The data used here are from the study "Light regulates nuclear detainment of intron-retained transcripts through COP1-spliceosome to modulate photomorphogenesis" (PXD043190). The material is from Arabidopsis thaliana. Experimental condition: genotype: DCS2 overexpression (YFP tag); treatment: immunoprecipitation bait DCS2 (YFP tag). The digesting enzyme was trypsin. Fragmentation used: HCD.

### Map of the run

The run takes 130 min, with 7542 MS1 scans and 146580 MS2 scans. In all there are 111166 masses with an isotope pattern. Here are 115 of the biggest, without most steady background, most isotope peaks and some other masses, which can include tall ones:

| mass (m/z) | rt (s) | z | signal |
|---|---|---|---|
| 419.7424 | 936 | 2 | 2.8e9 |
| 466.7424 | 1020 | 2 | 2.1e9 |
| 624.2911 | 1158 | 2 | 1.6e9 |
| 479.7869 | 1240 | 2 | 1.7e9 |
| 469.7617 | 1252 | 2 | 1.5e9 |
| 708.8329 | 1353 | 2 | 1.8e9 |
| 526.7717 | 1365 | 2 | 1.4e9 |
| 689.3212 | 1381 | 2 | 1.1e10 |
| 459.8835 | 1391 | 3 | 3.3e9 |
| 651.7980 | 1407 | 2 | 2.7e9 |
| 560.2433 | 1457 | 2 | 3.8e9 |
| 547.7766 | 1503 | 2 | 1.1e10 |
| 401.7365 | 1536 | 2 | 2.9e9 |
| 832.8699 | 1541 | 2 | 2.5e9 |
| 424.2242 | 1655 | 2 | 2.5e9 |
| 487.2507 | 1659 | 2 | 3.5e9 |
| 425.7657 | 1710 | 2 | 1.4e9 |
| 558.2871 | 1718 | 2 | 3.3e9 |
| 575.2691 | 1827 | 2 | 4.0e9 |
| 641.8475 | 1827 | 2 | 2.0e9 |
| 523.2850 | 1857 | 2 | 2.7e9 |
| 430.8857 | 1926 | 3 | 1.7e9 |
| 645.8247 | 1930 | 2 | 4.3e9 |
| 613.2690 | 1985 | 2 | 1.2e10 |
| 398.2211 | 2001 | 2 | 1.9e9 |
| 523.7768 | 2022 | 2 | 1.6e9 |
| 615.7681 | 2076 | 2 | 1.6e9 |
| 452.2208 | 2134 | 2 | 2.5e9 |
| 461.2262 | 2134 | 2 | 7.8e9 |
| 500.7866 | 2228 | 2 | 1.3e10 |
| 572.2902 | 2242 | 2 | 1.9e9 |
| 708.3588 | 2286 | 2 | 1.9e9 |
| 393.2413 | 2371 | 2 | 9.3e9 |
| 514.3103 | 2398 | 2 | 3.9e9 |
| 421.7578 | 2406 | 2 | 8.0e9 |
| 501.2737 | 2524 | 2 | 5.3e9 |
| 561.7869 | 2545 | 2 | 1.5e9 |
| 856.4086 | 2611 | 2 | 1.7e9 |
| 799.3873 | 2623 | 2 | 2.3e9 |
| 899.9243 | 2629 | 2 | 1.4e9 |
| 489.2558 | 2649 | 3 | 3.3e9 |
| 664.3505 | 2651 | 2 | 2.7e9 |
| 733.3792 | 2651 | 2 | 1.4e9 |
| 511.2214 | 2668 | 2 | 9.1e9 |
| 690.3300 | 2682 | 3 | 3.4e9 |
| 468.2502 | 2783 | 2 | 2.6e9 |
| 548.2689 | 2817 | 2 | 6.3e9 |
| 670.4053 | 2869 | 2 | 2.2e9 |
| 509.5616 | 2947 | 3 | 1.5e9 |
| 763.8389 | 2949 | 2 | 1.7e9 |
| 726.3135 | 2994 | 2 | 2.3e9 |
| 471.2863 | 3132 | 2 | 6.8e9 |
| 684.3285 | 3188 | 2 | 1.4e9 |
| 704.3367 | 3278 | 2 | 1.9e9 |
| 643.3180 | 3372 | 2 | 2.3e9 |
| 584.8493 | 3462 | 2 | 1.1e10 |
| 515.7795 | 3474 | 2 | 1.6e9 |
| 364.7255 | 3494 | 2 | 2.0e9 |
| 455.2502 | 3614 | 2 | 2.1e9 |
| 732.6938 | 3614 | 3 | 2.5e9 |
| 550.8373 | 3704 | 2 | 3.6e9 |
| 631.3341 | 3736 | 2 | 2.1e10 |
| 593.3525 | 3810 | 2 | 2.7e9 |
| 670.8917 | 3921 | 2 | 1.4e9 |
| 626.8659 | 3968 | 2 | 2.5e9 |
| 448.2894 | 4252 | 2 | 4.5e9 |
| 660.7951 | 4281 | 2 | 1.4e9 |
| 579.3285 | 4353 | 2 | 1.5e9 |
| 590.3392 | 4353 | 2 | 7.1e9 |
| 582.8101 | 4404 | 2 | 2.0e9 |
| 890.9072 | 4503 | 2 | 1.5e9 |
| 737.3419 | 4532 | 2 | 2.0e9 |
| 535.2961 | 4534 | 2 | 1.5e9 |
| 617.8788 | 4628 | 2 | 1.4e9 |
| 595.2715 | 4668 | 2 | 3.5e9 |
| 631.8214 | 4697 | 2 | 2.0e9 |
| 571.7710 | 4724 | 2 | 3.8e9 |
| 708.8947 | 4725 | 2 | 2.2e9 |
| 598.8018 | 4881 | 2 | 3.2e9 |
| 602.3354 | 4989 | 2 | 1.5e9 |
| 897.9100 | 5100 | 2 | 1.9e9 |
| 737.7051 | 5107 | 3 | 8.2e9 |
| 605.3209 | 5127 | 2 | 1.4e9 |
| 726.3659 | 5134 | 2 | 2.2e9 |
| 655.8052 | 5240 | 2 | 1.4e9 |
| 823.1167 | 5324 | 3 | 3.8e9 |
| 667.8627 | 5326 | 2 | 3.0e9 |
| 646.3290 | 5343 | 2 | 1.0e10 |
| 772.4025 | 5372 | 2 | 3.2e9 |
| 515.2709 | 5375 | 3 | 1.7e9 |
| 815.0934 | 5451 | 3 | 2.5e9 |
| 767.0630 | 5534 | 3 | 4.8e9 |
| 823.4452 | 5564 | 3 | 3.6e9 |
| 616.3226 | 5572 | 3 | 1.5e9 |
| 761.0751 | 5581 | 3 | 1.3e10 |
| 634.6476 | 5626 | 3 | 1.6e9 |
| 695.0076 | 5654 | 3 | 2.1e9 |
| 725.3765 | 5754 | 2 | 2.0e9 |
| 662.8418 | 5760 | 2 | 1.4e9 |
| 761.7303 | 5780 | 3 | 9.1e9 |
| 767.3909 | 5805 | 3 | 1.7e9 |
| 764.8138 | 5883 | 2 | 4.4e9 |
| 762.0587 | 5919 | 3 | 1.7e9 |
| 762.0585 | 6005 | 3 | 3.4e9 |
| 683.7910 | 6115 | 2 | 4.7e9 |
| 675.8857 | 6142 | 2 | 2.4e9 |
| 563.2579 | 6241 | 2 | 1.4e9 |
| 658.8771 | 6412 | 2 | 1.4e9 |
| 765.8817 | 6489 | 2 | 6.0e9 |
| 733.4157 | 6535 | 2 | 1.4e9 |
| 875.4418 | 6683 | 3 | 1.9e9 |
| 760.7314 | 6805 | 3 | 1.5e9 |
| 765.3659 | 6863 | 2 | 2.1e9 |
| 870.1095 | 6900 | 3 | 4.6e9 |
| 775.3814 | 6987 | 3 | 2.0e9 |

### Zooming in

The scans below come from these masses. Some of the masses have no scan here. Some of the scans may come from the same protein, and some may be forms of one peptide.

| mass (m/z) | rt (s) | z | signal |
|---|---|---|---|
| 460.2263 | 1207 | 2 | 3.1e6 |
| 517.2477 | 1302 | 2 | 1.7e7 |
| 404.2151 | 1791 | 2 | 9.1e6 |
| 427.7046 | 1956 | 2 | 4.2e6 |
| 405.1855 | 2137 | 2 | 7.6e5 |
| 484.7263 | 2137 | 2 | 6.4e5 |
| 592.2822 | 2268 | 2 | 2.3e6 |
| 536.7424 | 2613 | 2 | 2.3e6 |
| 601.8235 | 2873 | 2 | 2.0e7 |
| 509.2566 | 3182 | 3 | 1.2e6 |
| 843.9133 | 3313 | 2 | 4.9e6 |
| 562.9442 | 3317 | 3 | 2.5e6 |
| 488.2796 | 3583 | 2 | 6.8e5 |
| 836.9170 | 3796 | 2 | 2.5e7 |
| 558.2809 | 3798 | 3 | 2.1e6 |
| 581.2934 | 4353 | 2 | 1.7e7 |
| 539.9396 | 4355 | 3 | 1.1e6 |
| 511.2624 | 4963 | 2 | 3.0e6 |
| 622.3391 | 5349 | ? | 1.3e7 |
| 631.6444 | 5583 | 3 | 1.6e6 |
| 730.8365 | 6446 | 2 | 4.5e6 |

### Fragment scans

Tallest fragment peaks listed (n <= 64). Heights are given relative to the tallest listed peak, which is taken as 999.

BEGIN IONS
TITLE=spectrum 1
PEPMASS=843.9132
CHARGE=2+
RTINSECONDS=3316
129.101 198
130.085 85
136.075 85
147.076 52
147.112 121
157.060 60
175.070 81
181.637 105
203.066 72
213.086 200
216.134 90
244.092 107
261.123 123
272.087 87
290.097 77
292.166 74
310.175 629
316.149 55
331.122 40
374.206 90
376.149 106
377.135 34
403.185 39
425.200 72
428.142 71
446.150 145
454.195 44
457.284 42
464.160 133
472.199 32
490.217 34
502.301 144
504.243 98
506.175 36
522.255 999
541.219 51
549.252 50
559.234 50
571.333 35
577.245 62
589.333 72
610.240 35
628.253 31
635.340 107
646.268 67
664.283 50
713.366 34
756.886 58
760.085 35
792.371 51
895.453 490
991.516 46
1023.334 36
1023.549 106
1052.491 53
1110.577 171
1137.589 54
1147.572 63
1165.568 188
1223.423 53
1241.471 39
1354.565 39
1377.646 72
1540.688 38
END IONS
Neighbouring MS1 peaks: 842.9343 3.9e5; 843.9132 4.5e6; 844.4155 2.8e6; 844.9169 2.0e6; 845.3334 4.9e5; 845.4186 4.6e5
Interpreted peaks:
y1-H2O 129.10
y1-NH3 130.09
imm. Y 136.08
a2 147.08
y1 147.11
b2-H2O 157.06
b2 175.07
int(SD) 203.07
int(PD) 213.09
int(SK) 216.13
b3-H2O 244.09
int(PY) 261.12
int(SSD-H2O) 272.09
int(SSD) 290.10
y2-H2O 292.17
y2 310.18
int(SDL) 316.15
b4-H2O 331.12
int(PYI) 374.21
int(PDY) 376.15
y3 425.20
b5-H2O 446.15
b5 464.16
int(KPYI) 502.30
y4-H2O 504.24
y4 522.26
a6 549.25
b6-H2O 559.23
b6 577.25
y5 635.34
b7-H2O 646.27
b7 664.28
y12++ 713.37
y13++ 756.89
b8 792.37
y7 895.45
y8 1023.55
b10 1052.49
y9 1110.58
b11-H2O 1147.57
b11 1165.57
b13 1377.65
Sequence: SSSSDLSKPYIPDYK - very strong, 99%
Protein: 3-ketoacyl-CoA synthase 10 (FDH, Q570B4)

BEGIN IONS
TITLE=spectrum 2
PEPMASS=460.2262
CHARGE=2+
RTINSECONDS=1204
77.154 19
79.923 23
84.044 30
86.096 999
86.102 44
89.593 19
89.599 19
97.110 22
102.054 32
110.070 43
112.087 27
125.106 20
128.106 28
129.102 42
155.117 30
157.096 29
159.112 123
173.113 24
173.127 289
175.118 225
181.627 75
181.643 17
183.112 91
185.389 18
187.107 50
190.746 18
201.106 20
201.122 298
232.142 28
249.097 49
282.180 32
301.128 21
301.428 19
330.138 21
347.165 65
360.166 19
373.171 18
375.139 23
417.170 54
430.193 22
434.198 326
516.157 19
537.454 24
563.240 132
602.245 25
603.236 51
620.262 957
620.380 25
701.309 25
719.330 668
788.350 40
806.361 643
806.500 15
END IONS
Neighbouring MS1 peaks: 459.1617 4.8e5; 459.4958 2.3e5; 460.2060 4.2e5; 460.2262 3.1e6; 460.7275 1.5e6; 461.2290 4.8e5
Interpreted peaks:
imm. E-H2O 84.04
imm. L/I 86.10
imm. E 102.05
imm. R-NH3 112.09
int(VG-CO) 129.10
int(VG) 157.10
int(SV-CO) 159.11
a2 173.13
y1 175.12
b2-H2O 183.11
int(SV) 187.11
b2 201.12
b3-H2O 282.18
y3-NH3 330.14
y3 347.17
y7++ 360.17
int(SVGE) 373.17
y4-NH3 417.17
y4 434.20
y5 563.24
y6-H2O 602.25
y6-NH3 603.24
y6 620.26
y7 719.33
y8-H2O 788.35
y8 806.36
Sequence: ISVGESGDR - very strong, 99%
Protein: Large ribosomal subunit protein uL5z (RPL11A, P42795) (or a close relative)

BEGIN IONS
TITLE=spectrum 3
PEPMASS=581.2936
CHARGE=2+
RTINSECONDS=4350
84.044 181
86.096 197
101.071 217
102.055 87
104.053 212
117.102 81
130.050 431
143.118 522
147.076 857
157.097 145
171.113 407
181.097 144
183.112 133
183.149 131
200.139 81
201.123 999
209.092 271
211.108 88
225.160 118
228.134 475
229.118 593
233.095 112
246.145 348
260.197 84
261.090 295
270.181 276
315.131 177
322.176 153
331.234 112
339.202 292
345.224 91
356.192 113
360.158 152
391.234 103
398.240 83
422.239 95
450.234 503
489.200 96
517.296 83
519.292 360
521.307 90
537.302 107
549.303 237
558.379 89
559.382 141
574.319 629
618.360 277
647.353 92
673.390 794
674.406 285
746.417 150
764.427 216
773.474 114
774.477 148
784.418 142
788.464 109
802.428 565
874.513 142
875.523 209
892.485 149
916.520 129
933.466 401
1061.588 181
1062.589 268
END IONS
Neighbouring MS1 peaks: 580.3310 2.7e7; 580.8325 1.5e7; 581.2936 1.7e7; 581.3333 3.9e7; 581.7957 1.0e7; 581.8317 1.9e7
Interpreted peaks:
imm. E-H2O 84.04
imm. L/I 86.10
imm. E 102.06
imm. M 104.05
a2 201.12
b2-H2O 211.11
b2 229.12
y2 260.20
int(GGEA) 315.13
y3 331.23
b3 360.16
b4 489.20
y5 517.30
y6 574.32
y7 673.39
y8-H2O 784.42
y8 802.43
y9 933.47
Sequence: DLMEVGGEALK - very strong, 99%
Protein: 3-ketoacyl-CoA synthase 10 (FDH, Q570B4)

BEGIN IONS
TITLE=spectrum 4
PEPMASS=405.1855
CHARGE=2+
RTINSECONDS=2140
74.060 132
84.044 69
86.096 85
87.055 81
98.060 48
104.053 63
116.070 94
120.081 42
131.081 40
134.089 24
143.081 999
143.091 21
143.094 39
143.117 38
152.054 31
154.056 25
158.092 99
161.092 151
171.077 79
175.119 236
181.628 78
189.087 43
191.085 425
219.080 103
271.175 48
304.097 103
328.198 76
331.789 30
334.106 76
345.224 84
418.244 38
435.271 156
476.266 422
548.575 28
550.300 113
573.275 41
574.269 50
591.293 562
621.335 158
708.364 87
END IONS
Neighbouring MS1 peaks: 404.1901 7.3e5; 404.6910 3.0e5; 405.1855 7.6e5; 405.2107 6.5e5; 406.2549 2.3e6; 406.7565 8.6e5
Interpreted peaks:
imm. L/I 86.10
imm. M 104.05
y1-NH3 158.09
y1 175.12
a2 191.09
b2 219.08
y2-NH3 271.18
int(DMG) 304.10
y3-NH3 328.20
b3 334.11
y3 345.22
y4 476.27
y5-H2O 573.28
y5-NH3 574.27
y5 591.29
Sequence: SMDMGLR - strong, 95%
Protein: Vacuolar protein sorting-associated protein 52 A (VPS52, Q94KD3) (or a close relative)

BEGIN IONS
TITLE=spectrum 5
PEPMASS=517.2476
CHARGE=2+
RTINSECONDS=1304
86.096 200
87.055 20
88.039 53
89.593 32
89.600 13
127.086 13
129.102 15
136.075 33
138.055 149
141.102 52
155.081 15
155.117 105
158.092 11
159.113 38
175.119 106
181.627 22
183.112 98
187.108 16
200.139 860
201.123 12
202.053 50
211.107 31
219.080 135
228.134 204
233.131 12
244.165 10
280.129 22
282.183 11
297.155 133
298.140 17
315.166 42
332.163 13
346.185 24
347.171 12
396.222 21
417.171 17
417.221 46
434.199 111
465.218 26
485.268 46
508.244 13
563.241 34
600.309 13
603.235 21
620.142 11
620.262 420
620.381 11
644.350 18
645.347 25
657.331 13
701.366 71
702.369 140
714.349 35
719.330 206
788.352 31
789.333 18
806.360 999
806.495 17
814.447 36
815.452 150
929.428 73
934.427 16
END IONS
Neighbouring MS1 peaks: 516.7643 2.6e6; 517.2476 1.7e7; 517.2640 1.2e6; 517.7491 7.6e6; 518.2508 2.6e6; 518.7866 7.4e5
Against scan 2, the neutral mass is about 114.04 Da heavier. Recurring here: that scan's y1, y4, y5, y6, y7 and y8. Moved by the same mass: that scan's b2 to 315.17 (b3 here).
Interpreted peaks:
imm. L/I 86.10
a1 87.06
imm. D 88.04
y1-NH3 158.09
int(SV-CO) 159.11
y1 175.12
int(IS-H2O) 183.11
int(SV) 187.11
a2 200.14
int(IS) 201.12
b2-NH3 211.11
b2 228.13
b3-H2O 297.16
b3-NH3 298.14
b3 315.17
b4-H2O 396.22
y4-NH3 417.17
y4 434.20
precursor-H2O++ 508.24
y5 563.24
y6-NH3 603.24
y6 620.26
y7 719.33
y8-H2O 788.35
y8-NH3 789.33
y8 806.36
Sequence: NISVGESGDR - very strong, 99%
Protein: Large ribosomal subunit protein uL5z (RPL11A, P42795) (or a close relative)

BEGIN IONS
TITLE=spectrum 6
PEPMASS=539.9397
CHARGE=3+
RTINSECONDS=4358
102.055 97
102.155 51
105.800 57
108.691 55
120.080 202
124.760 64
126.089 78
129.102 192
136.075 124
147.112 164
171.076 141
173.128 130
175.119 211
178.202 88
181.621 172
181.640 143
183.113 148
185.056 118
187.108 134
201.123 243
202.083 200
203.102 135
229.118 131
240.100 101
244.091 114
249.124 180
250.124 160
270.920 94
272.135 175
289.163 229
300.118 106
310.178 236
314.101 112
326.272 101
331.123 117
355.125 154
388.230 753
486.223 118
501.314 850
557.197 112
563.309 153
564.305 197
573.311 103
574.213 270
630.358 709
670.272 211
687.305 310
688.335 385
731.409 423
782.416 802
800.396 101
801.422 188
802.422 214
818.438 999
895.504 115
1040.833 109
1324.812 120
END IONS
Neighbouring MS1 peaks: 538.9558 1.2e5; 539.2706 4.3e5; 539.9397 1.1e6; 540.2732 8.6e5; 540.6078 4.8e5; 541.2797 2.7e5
Interpreted peaks:
imm. E 102.06
int(LS-CO) 173.13
y1 175.12
int(LS-H2O) 183.11
b2-NH3 185.06
int(LS) 201.12
b2 202.08
int(DL) 229.12
y2-NH3 272.14
y2 289.16
b3-NH3 314.10
b3 331.12
y3 388.23
int(EQDL) 486.22
y4 501.31
b5 574.21
y5 630.36
b6-NH3 670.27
b6 687.31
y6 731.41
y7-NH3 801.42
y7 818.44
Sequence: SNEQDLLSTEIVNR - very strong, 99%
Protein: 3-ketoacyl-CoA synthase 10 (FDH, Q570B4)

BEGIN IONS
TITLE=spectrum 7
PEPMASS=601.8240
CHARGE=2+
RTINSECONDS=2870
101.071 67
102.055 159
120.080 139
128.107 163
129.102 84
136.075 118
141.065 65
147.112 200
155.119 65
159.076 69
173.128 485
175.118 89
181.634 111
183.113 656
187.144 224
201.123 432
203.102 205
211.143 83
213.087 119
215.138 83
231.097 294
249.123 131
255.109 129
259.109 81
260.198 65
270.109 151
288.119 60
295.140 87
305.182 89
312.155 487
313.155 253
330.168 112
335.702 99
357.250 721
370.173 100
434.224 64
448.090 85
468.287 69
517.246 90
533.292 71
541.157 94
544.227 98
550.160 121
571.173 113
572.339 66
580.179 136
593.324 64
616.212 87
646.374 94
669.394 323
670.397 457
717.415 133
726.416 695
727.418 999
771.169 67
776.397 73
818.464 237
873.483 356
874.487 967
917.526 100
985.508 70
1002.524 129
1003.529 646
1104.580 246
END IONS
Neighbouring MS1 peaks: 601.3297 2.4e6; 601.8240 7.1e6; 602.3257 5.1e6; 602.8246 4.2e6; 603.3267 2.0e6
Interpreted peaks:
imm. Q 101.07
imm. E 102.06
imm. F 120.08
y1-H2O 129.10
y1 147.11
a2 173.13
b2-H2O 183.11
b2 201.12
y2 260.20
b3-H2O 312.16
b3 330.17
y3 357.25
int(GPSQ) 370.17
y4-NH3 468.29
y5 572.34
y6 669.39
y7 726.42
y8 873.48
y9-NH3 985.51
y9 1002.52
Sequence: VTEFGPSQPLK - very strong, 99%
Protein: Adenosylhomocysteinase 2 (SAHH2, Q9LK36)

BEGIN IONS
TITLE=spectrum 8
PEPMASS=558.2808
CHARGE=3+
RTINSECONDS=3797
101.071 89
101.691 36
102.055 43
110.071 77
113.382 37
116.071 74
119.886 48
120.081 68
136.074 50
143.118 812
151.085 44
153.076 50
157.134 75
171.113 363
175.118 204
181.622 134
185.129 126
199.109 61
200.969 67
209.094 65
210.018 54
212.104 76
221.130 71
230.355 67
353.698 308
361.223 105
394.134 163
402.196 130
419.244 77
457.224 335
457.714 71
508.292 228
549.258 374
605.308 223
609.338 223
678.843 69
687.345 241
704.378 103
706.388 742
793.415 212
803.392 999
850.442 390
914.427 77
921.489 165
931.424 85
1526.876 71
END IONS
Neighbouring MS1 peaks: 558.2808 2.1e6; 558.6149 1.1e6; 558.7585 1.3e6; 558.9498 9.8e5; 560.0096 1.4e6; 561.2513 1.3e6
Interpreted peaks:
imm. E 102.06
imm. F 120.08
a2 143.12
b2 171.11
y1 175.12
int(PT) 199.11
int(PN) 212.10
y6++ 353.70
y3 361.22
y4 508.29
y5 609.34
y14++ 687.35
y6 706.39
y7 793.42
y8 850.44
y9 921.49
Sequence: GIEPSGPNAGSPTFSVR - very strong, 99%
Protein: 3-ketoacyl-CoA synthase 10 (FDH, Q570B4)

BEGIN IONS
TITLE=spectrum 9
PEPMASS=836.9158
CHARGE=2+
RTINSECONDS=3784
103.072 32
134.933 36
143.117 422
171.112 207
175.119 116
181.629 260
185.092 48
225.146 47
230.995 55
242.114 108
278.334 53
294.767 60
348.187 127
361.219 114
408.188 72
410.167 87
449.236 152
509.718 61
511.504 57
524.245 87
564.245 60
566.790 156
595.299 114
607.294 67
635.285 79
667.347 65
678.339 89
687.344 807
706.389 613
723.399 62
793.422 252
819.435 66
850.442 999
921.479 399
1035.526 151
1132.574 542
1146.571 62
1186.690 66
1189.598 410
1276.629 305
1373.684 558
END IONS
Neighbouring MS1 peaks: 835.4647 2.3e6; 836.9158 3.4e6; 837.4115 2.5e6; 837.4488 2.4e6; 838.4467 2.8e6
The same neutral mass as scan 8, in a different charge state and at about the same time. The peaks in common include scan 8's b2, y1, y3, y6, y7, y8, y9 and y14++.
Interpreted peaks:
a2 143.12
b2 171.11
y1 175.12
int(PS) 185.09
int(PSG) 242.11
y3 361.22
int(PSGPNA) 524.25
y11++ 566.79
y12++ 595.30
y14-H2O++ 678.34
y14++ 687.34
y6 706.39
y7 793.42
y8 850.44
y9 921.48
y10 1035.53
y11 1132.57
y12 1189.60
y13 1276.63
y14 1373.68
Sequence: GIEPSGPNAGSPTFSVR - very strong, 99%
Protein: 3-ketoacyl-CoA synthase 10 (FDH, Q570B4)

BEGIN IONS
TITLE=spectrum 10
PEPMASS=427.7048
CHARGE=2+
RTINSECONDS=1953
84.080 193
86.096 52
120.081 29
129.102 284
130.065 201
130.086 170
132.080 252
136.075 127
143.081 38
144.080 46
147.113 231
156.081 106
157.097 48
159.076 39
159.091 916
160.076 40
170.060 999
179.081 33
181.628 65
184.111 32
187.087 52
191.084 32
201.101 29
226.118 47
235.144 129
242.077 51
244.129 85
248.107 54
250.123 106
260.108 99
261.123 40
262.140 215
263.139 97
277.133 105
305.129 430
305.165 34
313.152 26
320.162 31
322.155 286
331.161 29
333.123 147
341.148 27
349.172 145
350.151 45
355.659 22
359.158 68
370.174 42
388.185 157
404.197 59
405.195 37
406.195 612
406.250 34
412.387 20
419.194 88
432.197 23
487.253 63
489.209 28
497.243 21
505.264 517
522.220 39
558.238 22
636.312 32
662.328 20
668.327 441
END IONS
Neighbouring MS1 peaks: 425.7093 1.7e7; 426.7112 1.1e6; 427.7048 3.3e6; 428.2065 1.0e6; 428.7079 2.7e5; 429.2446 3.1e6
Interpreted peaks:
imm. K-NH3 84.08
y1-H2O 129.10
y1-NH3 130.09
imm. Y 136.08
y1 147.11
int(VG) 157.10
imm. W 159.09
int(YV-CO) 235.14
y2-H2O 244.13
y2 262.14
int(YV) 263.14
int(YVG) 320.16
a2 322.16
y3-H2O 331.16
y3 349.17
b2 350.15
int(VGSD) 359.16
y4-H2O 388.19
y4 406.20
precursor-NH3++ 419.19
y5-H2O 487.25
y5 505.26
y6 668.33
Sequence: WYVGSDK - very strong, 99%
Protein: 3-ketoacyl-CoA synthase 10 (FDH, Q570B4)

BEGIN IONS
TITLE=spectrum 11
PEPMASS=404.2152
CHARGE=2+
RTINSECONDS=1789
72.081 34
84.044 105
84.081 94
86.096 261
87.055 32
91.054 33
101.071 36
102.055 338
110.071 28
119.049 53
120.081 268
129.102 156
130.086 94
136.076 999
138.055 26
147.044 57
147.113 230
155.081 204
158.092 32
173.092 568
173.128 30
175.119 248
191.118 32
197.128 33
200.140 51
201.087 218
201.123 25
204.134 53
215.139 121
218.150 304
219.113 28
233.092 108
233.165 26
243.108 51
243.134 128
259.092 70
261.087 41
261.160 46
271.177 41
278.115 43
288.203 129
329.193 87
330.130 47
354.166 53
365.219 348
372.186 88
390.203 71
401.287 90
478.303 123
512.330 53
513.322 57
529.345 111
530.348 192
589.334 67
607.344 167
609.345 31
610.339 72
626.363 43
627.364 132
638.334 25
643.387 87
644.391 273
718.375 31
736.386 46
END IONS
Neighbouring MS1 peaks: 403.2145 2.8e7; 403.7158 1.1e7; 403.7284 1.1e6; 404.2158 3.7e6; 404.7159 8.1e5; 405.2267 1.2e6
Interpreted peaks:
imm. E-H2O 84.04
imm. K-NH3 84.08
imm. L/I 86.10
imm. E 102.06
imm. F 120.08
y1-H2O 129.10
y1-NH3 130.09
y1 147.11
a2 173.09
y2-H2O 200.14
b2 201.09
y2-NH3 201.12
y2 218.15
b3 330.13
y3 365.22
int(EIF) 390.20
y4 478.30
y5-H2O 589.33
y5 607.34
y6-H2O 718.38
y6 736.39
Sequence: AEEIFAK - very strong, 99%
Protein: Adenosylhomocysteinase 2 (SAHH2, Q9LK36)

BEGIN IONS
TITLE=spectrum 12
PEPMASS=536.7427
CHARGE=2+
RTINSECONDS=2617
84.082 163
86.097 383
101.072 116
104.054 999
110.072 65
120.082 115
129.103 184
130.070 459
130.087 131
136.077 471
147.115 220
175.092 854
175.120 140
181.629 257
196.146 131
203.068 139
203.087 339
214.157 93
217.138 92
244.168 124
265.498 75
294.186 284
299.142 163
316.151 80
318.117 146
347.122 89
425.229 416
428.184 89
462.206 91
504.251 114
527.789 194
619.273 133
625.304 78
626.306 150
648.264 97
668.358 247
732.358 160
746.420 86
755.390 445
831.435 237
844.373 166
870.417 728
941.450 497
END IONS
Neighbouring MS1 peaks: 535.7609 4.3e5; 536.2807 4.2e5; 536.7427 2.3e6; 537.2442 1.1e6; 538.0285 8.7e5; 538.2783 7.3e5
Interpreted peaks:
imm. K-NH3 84.08
imm. M 104.05
imm. F 120.08
y1-H2O 129.10
y1-NH3 130.09
y1 147.12
a2 175.09
int(DS) 203.07
b2 203.09
y2 294.19
b3 318.12
y3 425.23
y6 668.36
y7 755.39
y8 870.42
y9 941.45
Sequence: MADSGSVMFK - very strong, 99%
Protein: Probable transcriptional regulatory protein At2g25830 (At2g25830, O82314)

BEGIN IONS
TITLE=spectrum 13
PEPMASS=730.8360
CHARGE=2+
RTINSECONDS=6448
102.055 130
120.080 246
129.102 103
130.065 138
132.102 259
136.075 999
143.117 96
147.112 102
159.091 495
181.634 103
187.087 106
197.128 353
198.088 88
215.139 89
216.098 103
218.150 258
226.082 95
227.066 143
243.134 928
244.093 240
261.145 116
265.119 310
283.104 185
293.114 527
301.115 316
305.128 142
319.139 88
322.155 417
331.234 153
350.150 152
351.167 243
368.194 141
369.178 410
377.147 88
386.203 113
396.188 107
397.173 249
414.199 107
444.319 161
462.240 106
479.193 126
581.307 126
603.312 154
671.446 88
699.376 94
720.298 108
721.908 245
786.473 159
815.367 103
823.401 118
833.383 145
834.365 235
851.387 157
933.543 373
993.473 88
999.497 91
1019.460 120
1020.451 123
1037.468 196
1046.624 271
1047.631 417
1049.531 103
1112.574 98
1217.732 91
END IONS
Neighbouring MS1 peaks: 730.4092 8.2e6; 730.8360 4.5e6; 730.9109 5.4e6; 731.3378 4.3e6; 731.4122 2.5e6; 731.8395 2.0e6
Interpreted peaks:
imm. E 102.06
imm. F 120.08
y1 132.10
imm. Y 136.08
imm. W 159.09
b2-H2O 187.09
y2-H2O 243.13
y2 261.15
b3 319.14
int(WYE) 479.19
b8-H2O 720.30
b9-H2O 833.38
b9-NH3 834.37
b9 851.39
b10-H2O 1019.46
b10-NH3 1020.45
b10 1037.47
Sequence: FGNTSSSGIWYEL - strong, 85%
Protein: 3-ketoacyl-CoA synthase 10 (FDH, Q570B4)

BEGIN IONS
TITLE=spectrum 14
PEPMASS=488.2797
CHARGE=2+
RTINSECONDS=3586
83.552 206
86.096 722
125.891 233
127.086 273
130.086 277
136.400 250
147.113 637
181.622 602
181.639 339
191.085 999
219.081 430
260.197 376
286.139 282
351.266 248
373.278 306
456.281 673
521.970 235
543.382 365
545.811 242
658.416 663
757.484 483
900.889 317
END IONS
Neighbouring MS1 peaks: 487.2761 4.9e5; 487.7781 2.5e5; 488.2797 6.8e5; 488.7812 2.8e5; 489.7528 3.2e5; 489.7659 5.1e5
Interpreted peaks:
imm. L/I 86.10
y1-NH3 130.09
y1 147.11
a2 191.09
b2 219.08
y2 260.20
int(AVD) 286.14
y3 373.28
precursor-CH4SO++ 456.28
y5 543.38
y6 658.42
y7 757.48
Sequence: M(+15.99)AVDGLILK - very strong, 99%
Protein: Vacuolar protein sorting-associated protein 52 A (VPS52, Q94KD3)

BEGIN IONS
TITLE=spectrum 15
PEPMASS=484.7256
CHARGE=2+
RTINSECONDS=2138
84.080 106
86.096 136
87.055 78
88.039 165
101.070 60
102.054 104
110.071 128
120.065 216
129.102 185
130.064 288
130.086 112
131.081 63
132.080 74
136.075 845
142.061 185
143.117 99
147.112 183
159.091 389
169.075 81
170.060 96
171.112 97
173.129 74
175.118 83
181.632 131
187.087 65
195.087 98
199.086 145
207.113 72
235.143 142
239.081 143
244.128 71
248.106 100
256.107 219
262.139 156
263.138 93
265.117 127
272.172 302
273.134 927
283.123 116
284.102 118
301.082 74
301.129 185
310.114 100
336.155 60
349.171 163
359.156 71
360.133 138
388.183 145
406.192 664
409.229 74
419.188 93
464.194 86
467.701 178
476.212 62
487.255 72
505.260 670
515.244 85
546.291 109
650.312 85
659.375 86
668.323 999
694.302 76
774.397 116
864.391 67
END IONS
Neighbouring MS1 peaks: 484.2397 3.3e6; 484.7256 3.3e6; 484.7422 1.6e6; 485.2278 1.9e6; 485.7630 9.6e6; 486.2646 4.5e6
Relative to scan 10, the neutral mass is about 114.04 Da heavier. Shared peaks include that scan's y1, y2, y3, y4, y5 and y6. Moved by the same mass: that scan's b2 to 464.19 (b3 here).
Interpreted peaks:
imm. K-NH3 84.08
a1 87.06
imm. D 88.04
y1-H2O 129.10
y1-NH3 130.09
imm. Y 136.08
y1 147.11
imm. W 159.09
y4-NH3++ 195.09
int(YV-CO) 235.14
y2-H2O 244.13
y2 262.14
int(YV) 263.14
a2 273.13
b2-NH3 284.10
b2 301.13
y3 349.17
int(VGSD) 359.16
y4-H2O 388.18
y4 406.19
y7-NH3++ 419.19
b3 464.19
precursor-NH3++ 476.21
y5-H2O 487.26
y5 505.26
y6-H2O 650.31
y6 668.32
Sequence: NWYVGSDK - very strong, 99%
Protein: 3-ketoacyl-CoA synthase 10 (FDH, Q570B4)

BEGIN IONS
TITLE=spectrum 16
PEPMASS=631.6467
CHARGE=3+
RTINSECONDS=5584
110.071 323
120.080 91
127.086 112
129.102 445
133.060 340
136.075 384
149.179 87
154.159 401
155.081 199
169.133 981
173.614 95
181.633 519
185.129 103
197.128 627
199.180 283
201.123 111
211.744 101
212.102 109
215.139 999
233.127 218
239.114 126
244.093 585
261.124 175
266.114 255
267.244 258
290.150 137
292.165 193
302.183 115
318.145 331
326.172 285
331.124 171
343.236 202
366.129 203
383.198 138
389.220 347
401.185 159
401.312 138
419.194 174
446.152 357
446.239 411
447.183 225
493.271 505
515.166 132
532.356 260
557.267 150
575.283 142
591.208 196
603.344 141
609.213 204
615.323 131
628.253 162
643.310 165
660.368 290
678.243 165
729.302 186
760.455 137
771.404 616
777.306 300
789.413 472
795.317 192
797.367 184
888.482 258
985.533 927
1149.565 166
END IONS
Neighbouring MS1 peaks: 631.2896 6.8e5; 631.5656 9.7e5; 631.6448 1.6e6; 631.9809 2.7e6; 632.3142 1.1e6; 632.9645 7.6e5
Interpreted peaks:
imm. Y 136.08
y2-H2O 197.13
y2 215.14
b2 244.09
int(GPY) 318.15
int(PVE) 326.17
b3 331.12
y3 343.24
int(SDY) 366.13
int(PYK) 389.22
b4 446.15
int(GPYK) 446.24
y9++ 493.27
b5-H2O 591.21
y5 603.34
b5 609.21
int(PVEGPY) 643.31
y6 660.37
y7-H2O 771.40
b7-H2O 777.31
y7 789.41
b7 795.32
y8 888.48
y9 985.53
Sequence: DQSDYVSIPVEGPYKPV - very strong, 99%
Protein: Adenosylhomocysteinase 2 (SAHH2, Q9LK36)

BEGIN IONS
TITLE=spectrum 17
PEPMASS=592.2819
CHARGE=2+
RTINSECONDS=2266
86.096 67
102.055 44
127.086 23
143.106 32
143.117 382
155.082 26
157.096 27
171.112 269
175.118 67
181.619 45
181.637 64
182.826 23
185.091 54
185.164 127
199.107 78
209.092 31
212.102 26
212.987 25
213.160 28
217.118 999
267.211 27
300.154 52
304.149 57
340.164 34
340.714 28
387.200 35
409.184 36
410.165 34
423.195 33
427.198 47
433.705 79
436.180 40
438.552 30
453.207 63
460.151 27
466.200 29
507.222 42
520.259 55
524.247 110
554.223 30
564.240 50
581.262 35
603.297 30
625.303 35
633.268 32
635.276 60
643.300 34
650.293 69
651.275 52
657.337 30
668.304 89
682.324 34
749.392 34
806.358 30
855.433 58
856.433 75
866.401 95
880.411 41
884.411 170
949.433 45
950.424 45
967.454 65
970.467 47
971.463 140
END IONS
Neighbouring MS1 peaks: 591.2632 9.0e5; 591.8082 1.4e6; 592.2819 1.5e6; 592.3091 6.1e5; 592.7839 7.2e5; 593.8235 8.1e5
Compared with scan 9, this peptide measures about 489.27 Da lighter. Recurring here: scan 9's b2. Moved by the same mass: scan 9's y6 to 217.12 (y2 here), y7 to 304.15 (y3 here), y11 to 643.30 (y7 here), y14 to 884.41 (y10 here).
Interpreted peaks:
imm. L/I 86.10
y1-H2O 102.06
int(GP-CO) 127.09
a2 143.12
int(GP) 155.08
int(PS-CO) 157.10
b2 171.11
int(PS) 185.09
y2-H2O 199.11
int(PN) 212.10
y2 217.12
b3 300.15
y3 304.15
int(PSGPN) 453.21
int(PSGPNA) 524.25
y7 643.30
y8-H2O 682.32
b9-NH3 806.36
y10-H2O 866.40
b10 880.41
y10 884.41
b11-H2O 949.43
b11-NH3 950.42
b11 967.45
Sequence: GIEPSGPNAGSPT - moderate, 70%
Protein: 3-ketoacyl-CoA synthase 10 (FDH, Q570B4), if the peptide is right

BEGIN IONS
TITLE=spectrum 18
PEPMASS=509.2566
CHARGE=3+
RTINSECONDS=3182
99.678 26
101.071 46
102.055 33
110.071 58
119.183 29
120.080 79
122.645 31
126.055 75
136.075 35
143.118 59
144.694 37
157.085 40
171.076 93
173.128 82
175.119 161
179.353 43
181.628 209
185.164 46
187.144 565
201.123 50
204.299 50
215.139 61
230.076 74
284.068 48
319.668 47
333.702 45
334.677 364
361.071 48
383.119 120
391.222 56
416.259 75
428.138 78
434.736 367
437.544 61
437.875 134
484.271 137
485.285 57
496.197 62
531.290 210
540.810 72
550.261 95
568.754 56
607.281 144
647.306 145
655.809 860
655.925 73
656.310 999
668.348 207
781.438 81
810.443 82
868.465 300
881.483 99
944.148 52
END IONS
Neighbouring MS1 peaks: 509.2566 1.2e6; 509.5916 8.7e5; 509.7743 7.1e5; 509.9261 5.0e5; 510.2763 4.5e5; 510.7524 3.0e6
Interpreted peaks:
imm. Q 101.07
a1 102.06
imm. H 110.07
y1 175.12
y5++ 334.68
y6++ 391.22
y3 416.26
b4-H2O 428.14
y7++ 434.74
y8++ 484.27
y4 531.29
y9++ 540.81
y5 668.35
y6 781.44
y7 868.47
Sequence: ESDNLVSLHDQIR - very strong, 99%
Protein: Vacuolar protein sorting-associated protein 52 A (VPS52, Q94KD3)

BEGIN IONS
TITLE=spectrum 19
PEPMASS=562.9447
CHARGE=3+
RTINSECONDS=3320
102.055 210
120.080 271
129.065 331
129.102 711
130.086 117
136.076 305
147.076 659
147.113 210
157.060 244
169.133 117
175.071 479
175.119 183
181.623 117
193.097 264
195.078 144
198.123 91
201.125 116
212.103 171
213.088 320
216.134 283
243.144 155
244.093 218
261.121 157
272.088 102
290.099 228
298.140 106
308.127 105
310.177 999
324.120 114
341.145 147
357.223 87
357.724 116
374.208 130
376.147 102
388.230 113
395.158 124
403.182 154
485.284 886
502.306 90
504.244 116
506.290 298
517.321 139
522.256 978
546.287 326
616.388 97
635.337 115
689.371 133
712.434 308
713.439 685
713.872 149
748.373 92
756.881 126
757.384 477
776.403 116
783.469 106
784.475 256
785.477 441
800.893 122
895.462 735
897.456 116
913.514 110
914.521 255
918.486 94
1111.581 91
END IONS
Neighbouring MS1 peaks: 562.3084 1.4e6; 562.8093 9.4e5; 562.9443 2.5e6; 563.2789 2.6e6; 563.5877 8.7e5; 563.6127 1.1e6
Same neutral mass as scan 1, at another charge and at about the same time. The peaks in common include scan 1's b2, y1, y2, y4, y5, y7 and y13++.
Interpreted peaks:
y1-H2O 129.10
y1-NH3 130.09
imm. Y 136.08
a2 147.08
y1 147.11
b2-H2O 157.06
b2 175.07
b3-H2O 244.09
int(SSD-H2O) 272.09
int(SSD) 290.10
y2 310.18
int(PYI) 374.21
int(SSDL) 403.18
int(KPYI) 502.31
y4-H2O 504.24
y4 522.26
y5 635.34
y13-NH3++ 748.37
y13++ 756.88
y7 895.46
Sequence: SSSSDLSKPYIPDYK - strong, 90%
Protein: 3-ketoacyl-CoA synthase 10 (FDH, Q570B4)

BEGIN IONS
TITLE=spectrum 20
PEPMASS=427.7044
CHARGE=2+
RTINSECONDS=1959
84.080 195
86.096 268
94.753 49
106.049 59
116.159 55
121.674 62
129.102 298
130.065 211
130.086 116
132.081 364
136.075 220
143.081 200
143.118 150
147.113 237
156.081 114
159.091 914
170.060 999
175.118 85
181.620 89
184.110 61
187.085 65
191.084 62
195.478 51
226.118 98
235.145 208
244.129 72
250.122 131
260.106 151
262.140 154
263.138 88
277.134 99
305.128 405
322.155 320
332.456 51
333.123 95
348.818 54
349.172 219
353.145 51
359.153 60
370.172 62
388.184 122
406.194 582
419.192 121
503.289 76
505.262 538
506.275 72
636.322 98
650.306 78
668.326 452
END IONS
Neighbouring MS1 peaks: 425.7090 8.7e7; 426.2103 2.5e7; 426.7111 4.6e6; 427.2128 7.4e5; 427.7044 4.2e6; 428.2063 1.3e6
Same precursor as scan 10 and at about the same time. Recurring here: scan 10's y1, y2, y3, y4, y5 and y6.
Interpreted peaks:
imm. K-NH3 84.08
y1-H2O 129.10
y1-NH3 130.09
imm. Y 136.08
y1 147.11
imm. W 159.09
int(YV-CO) 235.15
y2-H2O 244.13
y2 262.14
int(YV) 263.14
a2 322.16
y3 349.17
y4-H2O 388.18
y4 406.19
precursor-NH3++ 419.19
y5 505.26
y6 668.33
Sequence: WYVGSDK - very strong, 99%
Protein: 3-ketoacyl-CoA synthase 10 (FDH, Q570B4)

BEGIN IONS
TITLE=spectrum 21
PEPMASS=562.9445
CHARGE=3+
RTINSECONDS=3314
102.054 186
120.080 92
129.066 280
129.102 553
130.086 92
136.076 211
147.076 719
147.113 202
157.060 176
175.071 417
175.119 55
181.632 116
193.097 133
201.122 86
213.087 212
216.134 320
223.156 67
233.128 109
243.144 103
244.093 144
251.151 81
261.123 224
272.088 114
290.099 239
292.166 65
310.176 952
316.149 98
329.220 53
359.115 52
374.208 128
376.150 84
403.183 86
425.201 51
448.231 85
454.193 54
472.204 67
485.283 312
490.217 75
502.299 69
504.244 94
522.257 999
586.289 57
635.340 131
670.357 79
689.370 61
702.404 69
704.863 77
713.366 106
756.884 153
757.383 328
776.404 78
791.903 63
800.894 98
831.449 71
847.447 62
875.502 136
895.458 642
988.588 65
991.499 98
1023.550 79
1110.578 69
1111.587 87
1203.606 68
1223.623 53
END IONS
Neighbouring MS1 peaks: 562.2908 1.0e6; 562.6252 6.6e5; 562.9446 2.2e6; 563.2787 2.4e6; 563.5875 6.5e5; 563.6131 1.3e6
The same neutral mass as scan 1, at another charge and at about the same time. The peaks in common include scan 1's y3, y4, y5, y7, y8, y9, y12++ and y13++.
Interpreted peaks:
y1-H2O 129.10
y1-NH3 130.09
imm. Y 136.08
a2 147.08
y1 147.11
b2-H2O 157.06
b2 175.07
int(LS) 201.12
int(PD) 213.09
int(SK) 216.13
int(PY-CO) 233.13
b3-H2O 244.09
int(PY) 261.12
int(SSD-H2O) 272.09
int(SSD) 290.10
y2-H2O 292.17
y2 310.18
int(SDL) 316.15
int(LSK) 329.22
int(PYI) 374.21
int(PDY) 376.15
int(SSDL) 403.18
y3 425.20
y7++ 448.23
int(KPYI) 502.30
y4-H2O 504.24
y4 522.26
int(PYIPD) 586.29
y5 635.34
y12++ 713.37
y13++ 756.88
y7 895.46
y8 1023.55
y9 1110.58
y9 M+1 1111.59
Sequence: SSSSDLSKPYIPDYK - very strong, 99%
Protein: 3-ketoacyl-CoA synthase 10 (FDH, Q570B4)

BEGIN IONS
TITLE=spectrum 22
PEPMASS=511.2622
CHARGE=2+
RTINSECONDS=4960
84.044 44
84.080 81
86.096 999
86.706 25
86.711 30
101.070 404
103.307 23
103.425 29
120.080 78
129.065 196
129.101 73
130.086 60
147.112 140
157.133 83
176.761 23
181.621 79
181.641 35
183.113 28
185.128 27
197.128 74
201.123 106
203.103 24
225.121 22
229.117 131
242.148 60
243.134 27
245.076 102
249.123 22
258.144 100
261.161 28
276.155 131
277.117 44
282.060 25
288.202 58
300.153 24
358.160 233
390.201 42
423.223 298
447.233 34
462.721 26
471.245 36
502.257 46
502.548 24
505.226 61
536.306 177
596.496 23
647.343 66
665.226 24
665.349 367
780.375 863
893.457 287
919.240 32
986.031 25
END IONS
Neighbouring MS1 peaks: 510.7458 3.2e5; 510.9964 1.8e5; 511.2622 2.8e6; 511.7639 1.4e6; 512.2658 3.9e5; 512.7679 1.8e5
Interpreted peaks:
imm. E-H2O 84.04
imm. K-NH3 84.08
imm. L/I 86.10
a2 101.07
imm. F 120.08
b2 129.07
y1-H2O 129.10
y1-NH3 130.09
y1 147.11
int(AL-CO) 157.13
int(AL) 185.13
int(LD-CO) 201.12
int(EL-H2O) 225.12
int(LD) 229.12
b3 242.15
int(EL) 243.13
int(DE) 245.08
int(FE-CO) 249.12
y2-H2O 258.14
int(LF) 261.16
y2 276.16
int(FE) 277.12
int(ALD) 300.15
int(LDE) 358.16
int(ELF) 390.20
y3 423.22
y7++ 447.23
int(LDEL) 471.25
precursor-H2O++ 502.26
int(DELF) 505.23
y4 536.31
y5-H2O 647.34
y5 665.35
y6 780.38
y7 893.46
Sequence: GALDELFEK - very strong, 99%
Protein: 3-ketoacyl-CoA synthase 10 (FDH, Q570B4)

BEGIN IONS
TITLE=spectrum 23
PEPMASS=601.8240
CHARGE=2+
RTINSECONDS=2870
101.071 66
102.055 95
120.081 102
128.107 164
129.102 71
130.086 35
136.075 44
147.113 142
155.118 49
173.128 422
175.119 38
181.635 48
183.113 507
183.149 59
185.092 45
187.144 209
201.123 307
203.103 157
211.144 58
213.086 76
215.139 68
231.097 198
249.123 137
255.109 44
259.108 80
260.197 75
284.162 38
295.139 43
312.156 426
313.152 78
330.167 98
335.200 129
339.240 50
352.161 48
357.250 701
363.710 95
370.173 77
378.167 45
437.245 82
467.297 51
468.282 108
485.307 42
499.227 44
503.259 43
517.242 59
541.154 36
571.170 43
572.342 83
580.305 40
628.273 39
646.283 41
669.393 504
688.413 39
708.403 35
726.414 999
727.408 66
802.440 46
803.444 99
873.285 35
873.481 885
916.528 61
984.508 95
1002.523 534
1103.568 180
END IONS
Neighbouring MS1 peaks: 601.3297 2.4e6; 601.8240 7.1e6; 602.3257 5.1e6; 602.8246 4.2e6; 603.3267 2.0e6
The same precursor as scan 7 and at about the same time. Shared peaks include scan 7's y1, y2, y3, y5, y6, y7, y8 and y9.
Interpreted peaks:
imm. Q 101.07
imm. E 102.06
imm. F 120.08
y1-H2O 129.10
y1-NH3 130.09
y1 147.11
a2 173.13
b2-H2O 183.11
int(PL-CO) 183.15
int(PS) 185.09
b2 201.12
int(TE-CO) 203.10
int(PL) 211.14
int(TE-H2O) 213.09
int(TE) 231.10
y2 260.20
int(PSQ-H2O) 295.14
b3-H2O 312.16
int(PSQ) 313.15
b3 330.17
y6++ 335.20
y3-H2O 339.24
y3 357.25
y7++ 363.71
int(GPSQ) 370.17
int(TEF) 378.17
y8++ 437.25
y4-H2O 467.30
y4-NH3 468.28
y4 485.31
y5 572.34
y6 669.39
y7-H2O 708.40
y7 726.41
y8 873.48
y9-H2O 984.51
y9 1002.52
y10 1103.57
Sequence: VTEFGPSQPLK - very strong, 99%
Protein: Adenosylhomocysteinase 2 (SAHH2, Q9LK36)

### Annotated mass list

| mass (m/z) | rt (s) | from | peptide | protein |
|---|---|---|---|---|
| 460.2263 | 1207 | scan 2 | ISVGESGDR | RPL11A (or a close relative) |
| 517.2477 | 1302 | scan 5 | NISVGESGDR | RPL11A (or a close relative) |
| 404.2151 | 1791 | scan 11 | AEEIFAK | SAHH2 |
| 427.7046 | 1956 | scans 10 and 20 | WYVGSDK | FDH |
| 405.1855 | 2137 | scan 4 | SMDMGLR | VPS52 (or a close relative) |
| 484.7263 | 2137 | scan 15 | NWYVGSDK | FDH |
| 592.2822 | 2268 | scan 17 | GIEPSGPNAGSPT (uncertain) | FDH, if the peptide is right |
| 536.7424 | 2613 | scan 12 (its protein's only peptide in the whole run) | MADSGSVMFK | At2g25830 (rests on one peptide) |
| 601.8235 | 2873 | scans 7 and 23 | VTEFGPSQPLK | SAHH2 |
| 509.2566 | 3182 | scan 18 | ESDNLVSLHDQIR | VPS52 |
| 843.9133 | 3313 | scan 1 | SSSSDLSKPYIPDYK | FDH |
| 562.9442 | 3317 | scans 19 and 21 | SSSSDLSKPYIPDYK | FDH |
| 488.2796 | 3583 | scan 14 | M(+15.99)AVDGLILK | VPS52 |
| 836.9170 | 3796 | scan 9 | GIEPSGPNAGSPTFSVR | FDH |
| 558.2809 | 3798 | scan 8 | GIEPSGPNAGSPTFSVR | FDH |
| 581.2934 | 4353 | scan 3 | DLMEVGGEALK | FDH |
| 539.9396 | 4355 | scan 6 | SNEQDLLSTEIVNR | FDH |
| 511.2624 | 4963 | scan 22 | GALDELFEK | FDH |
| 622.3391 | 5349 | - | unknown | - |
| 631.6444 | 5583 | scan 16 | DQSDYVSIPVEGPYKPV | SAHH2 |
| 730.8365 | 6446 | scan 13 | FGNTSSSGIWYEL | FDH |

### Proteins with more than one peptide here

- Scans 1, 3, 6, 8, 9, 10, 13, 15, 19, 20, 21 and 22: 8 peptides of 3-ketoacyl-CoA synthase 10 (FDH, Q570B4). These scans cover residues 4-34, 201-209, 290-297, 364-374, 427-441 and 481-493 of its 550 residues. Scan 17 may belong here too.
- Scans 2 and 5: 2 peptides of Large ribosomal subunit protein uL5z (RPL11A, P42795). These scans cover residues 22-31 of its 182 residues. Each could also come from a close relative.
- Scans 4, 14 and 18: 3 peptides of Vacuolar protein sorting-associated protein 52 A (VPS52, Q94KD3). These scans cover residues 97-109, 143-149 and 527-535 of its 707 residues. 1 of the peptides could also come from a close relative.
- Scans 7, 11, 16 and 23: 3 peptides of Adenosylhomocysteinase 2 (SAHH2, Q9LK36). These scans cover residues 43-53, 153-159 and 465-481 of its 485 residues.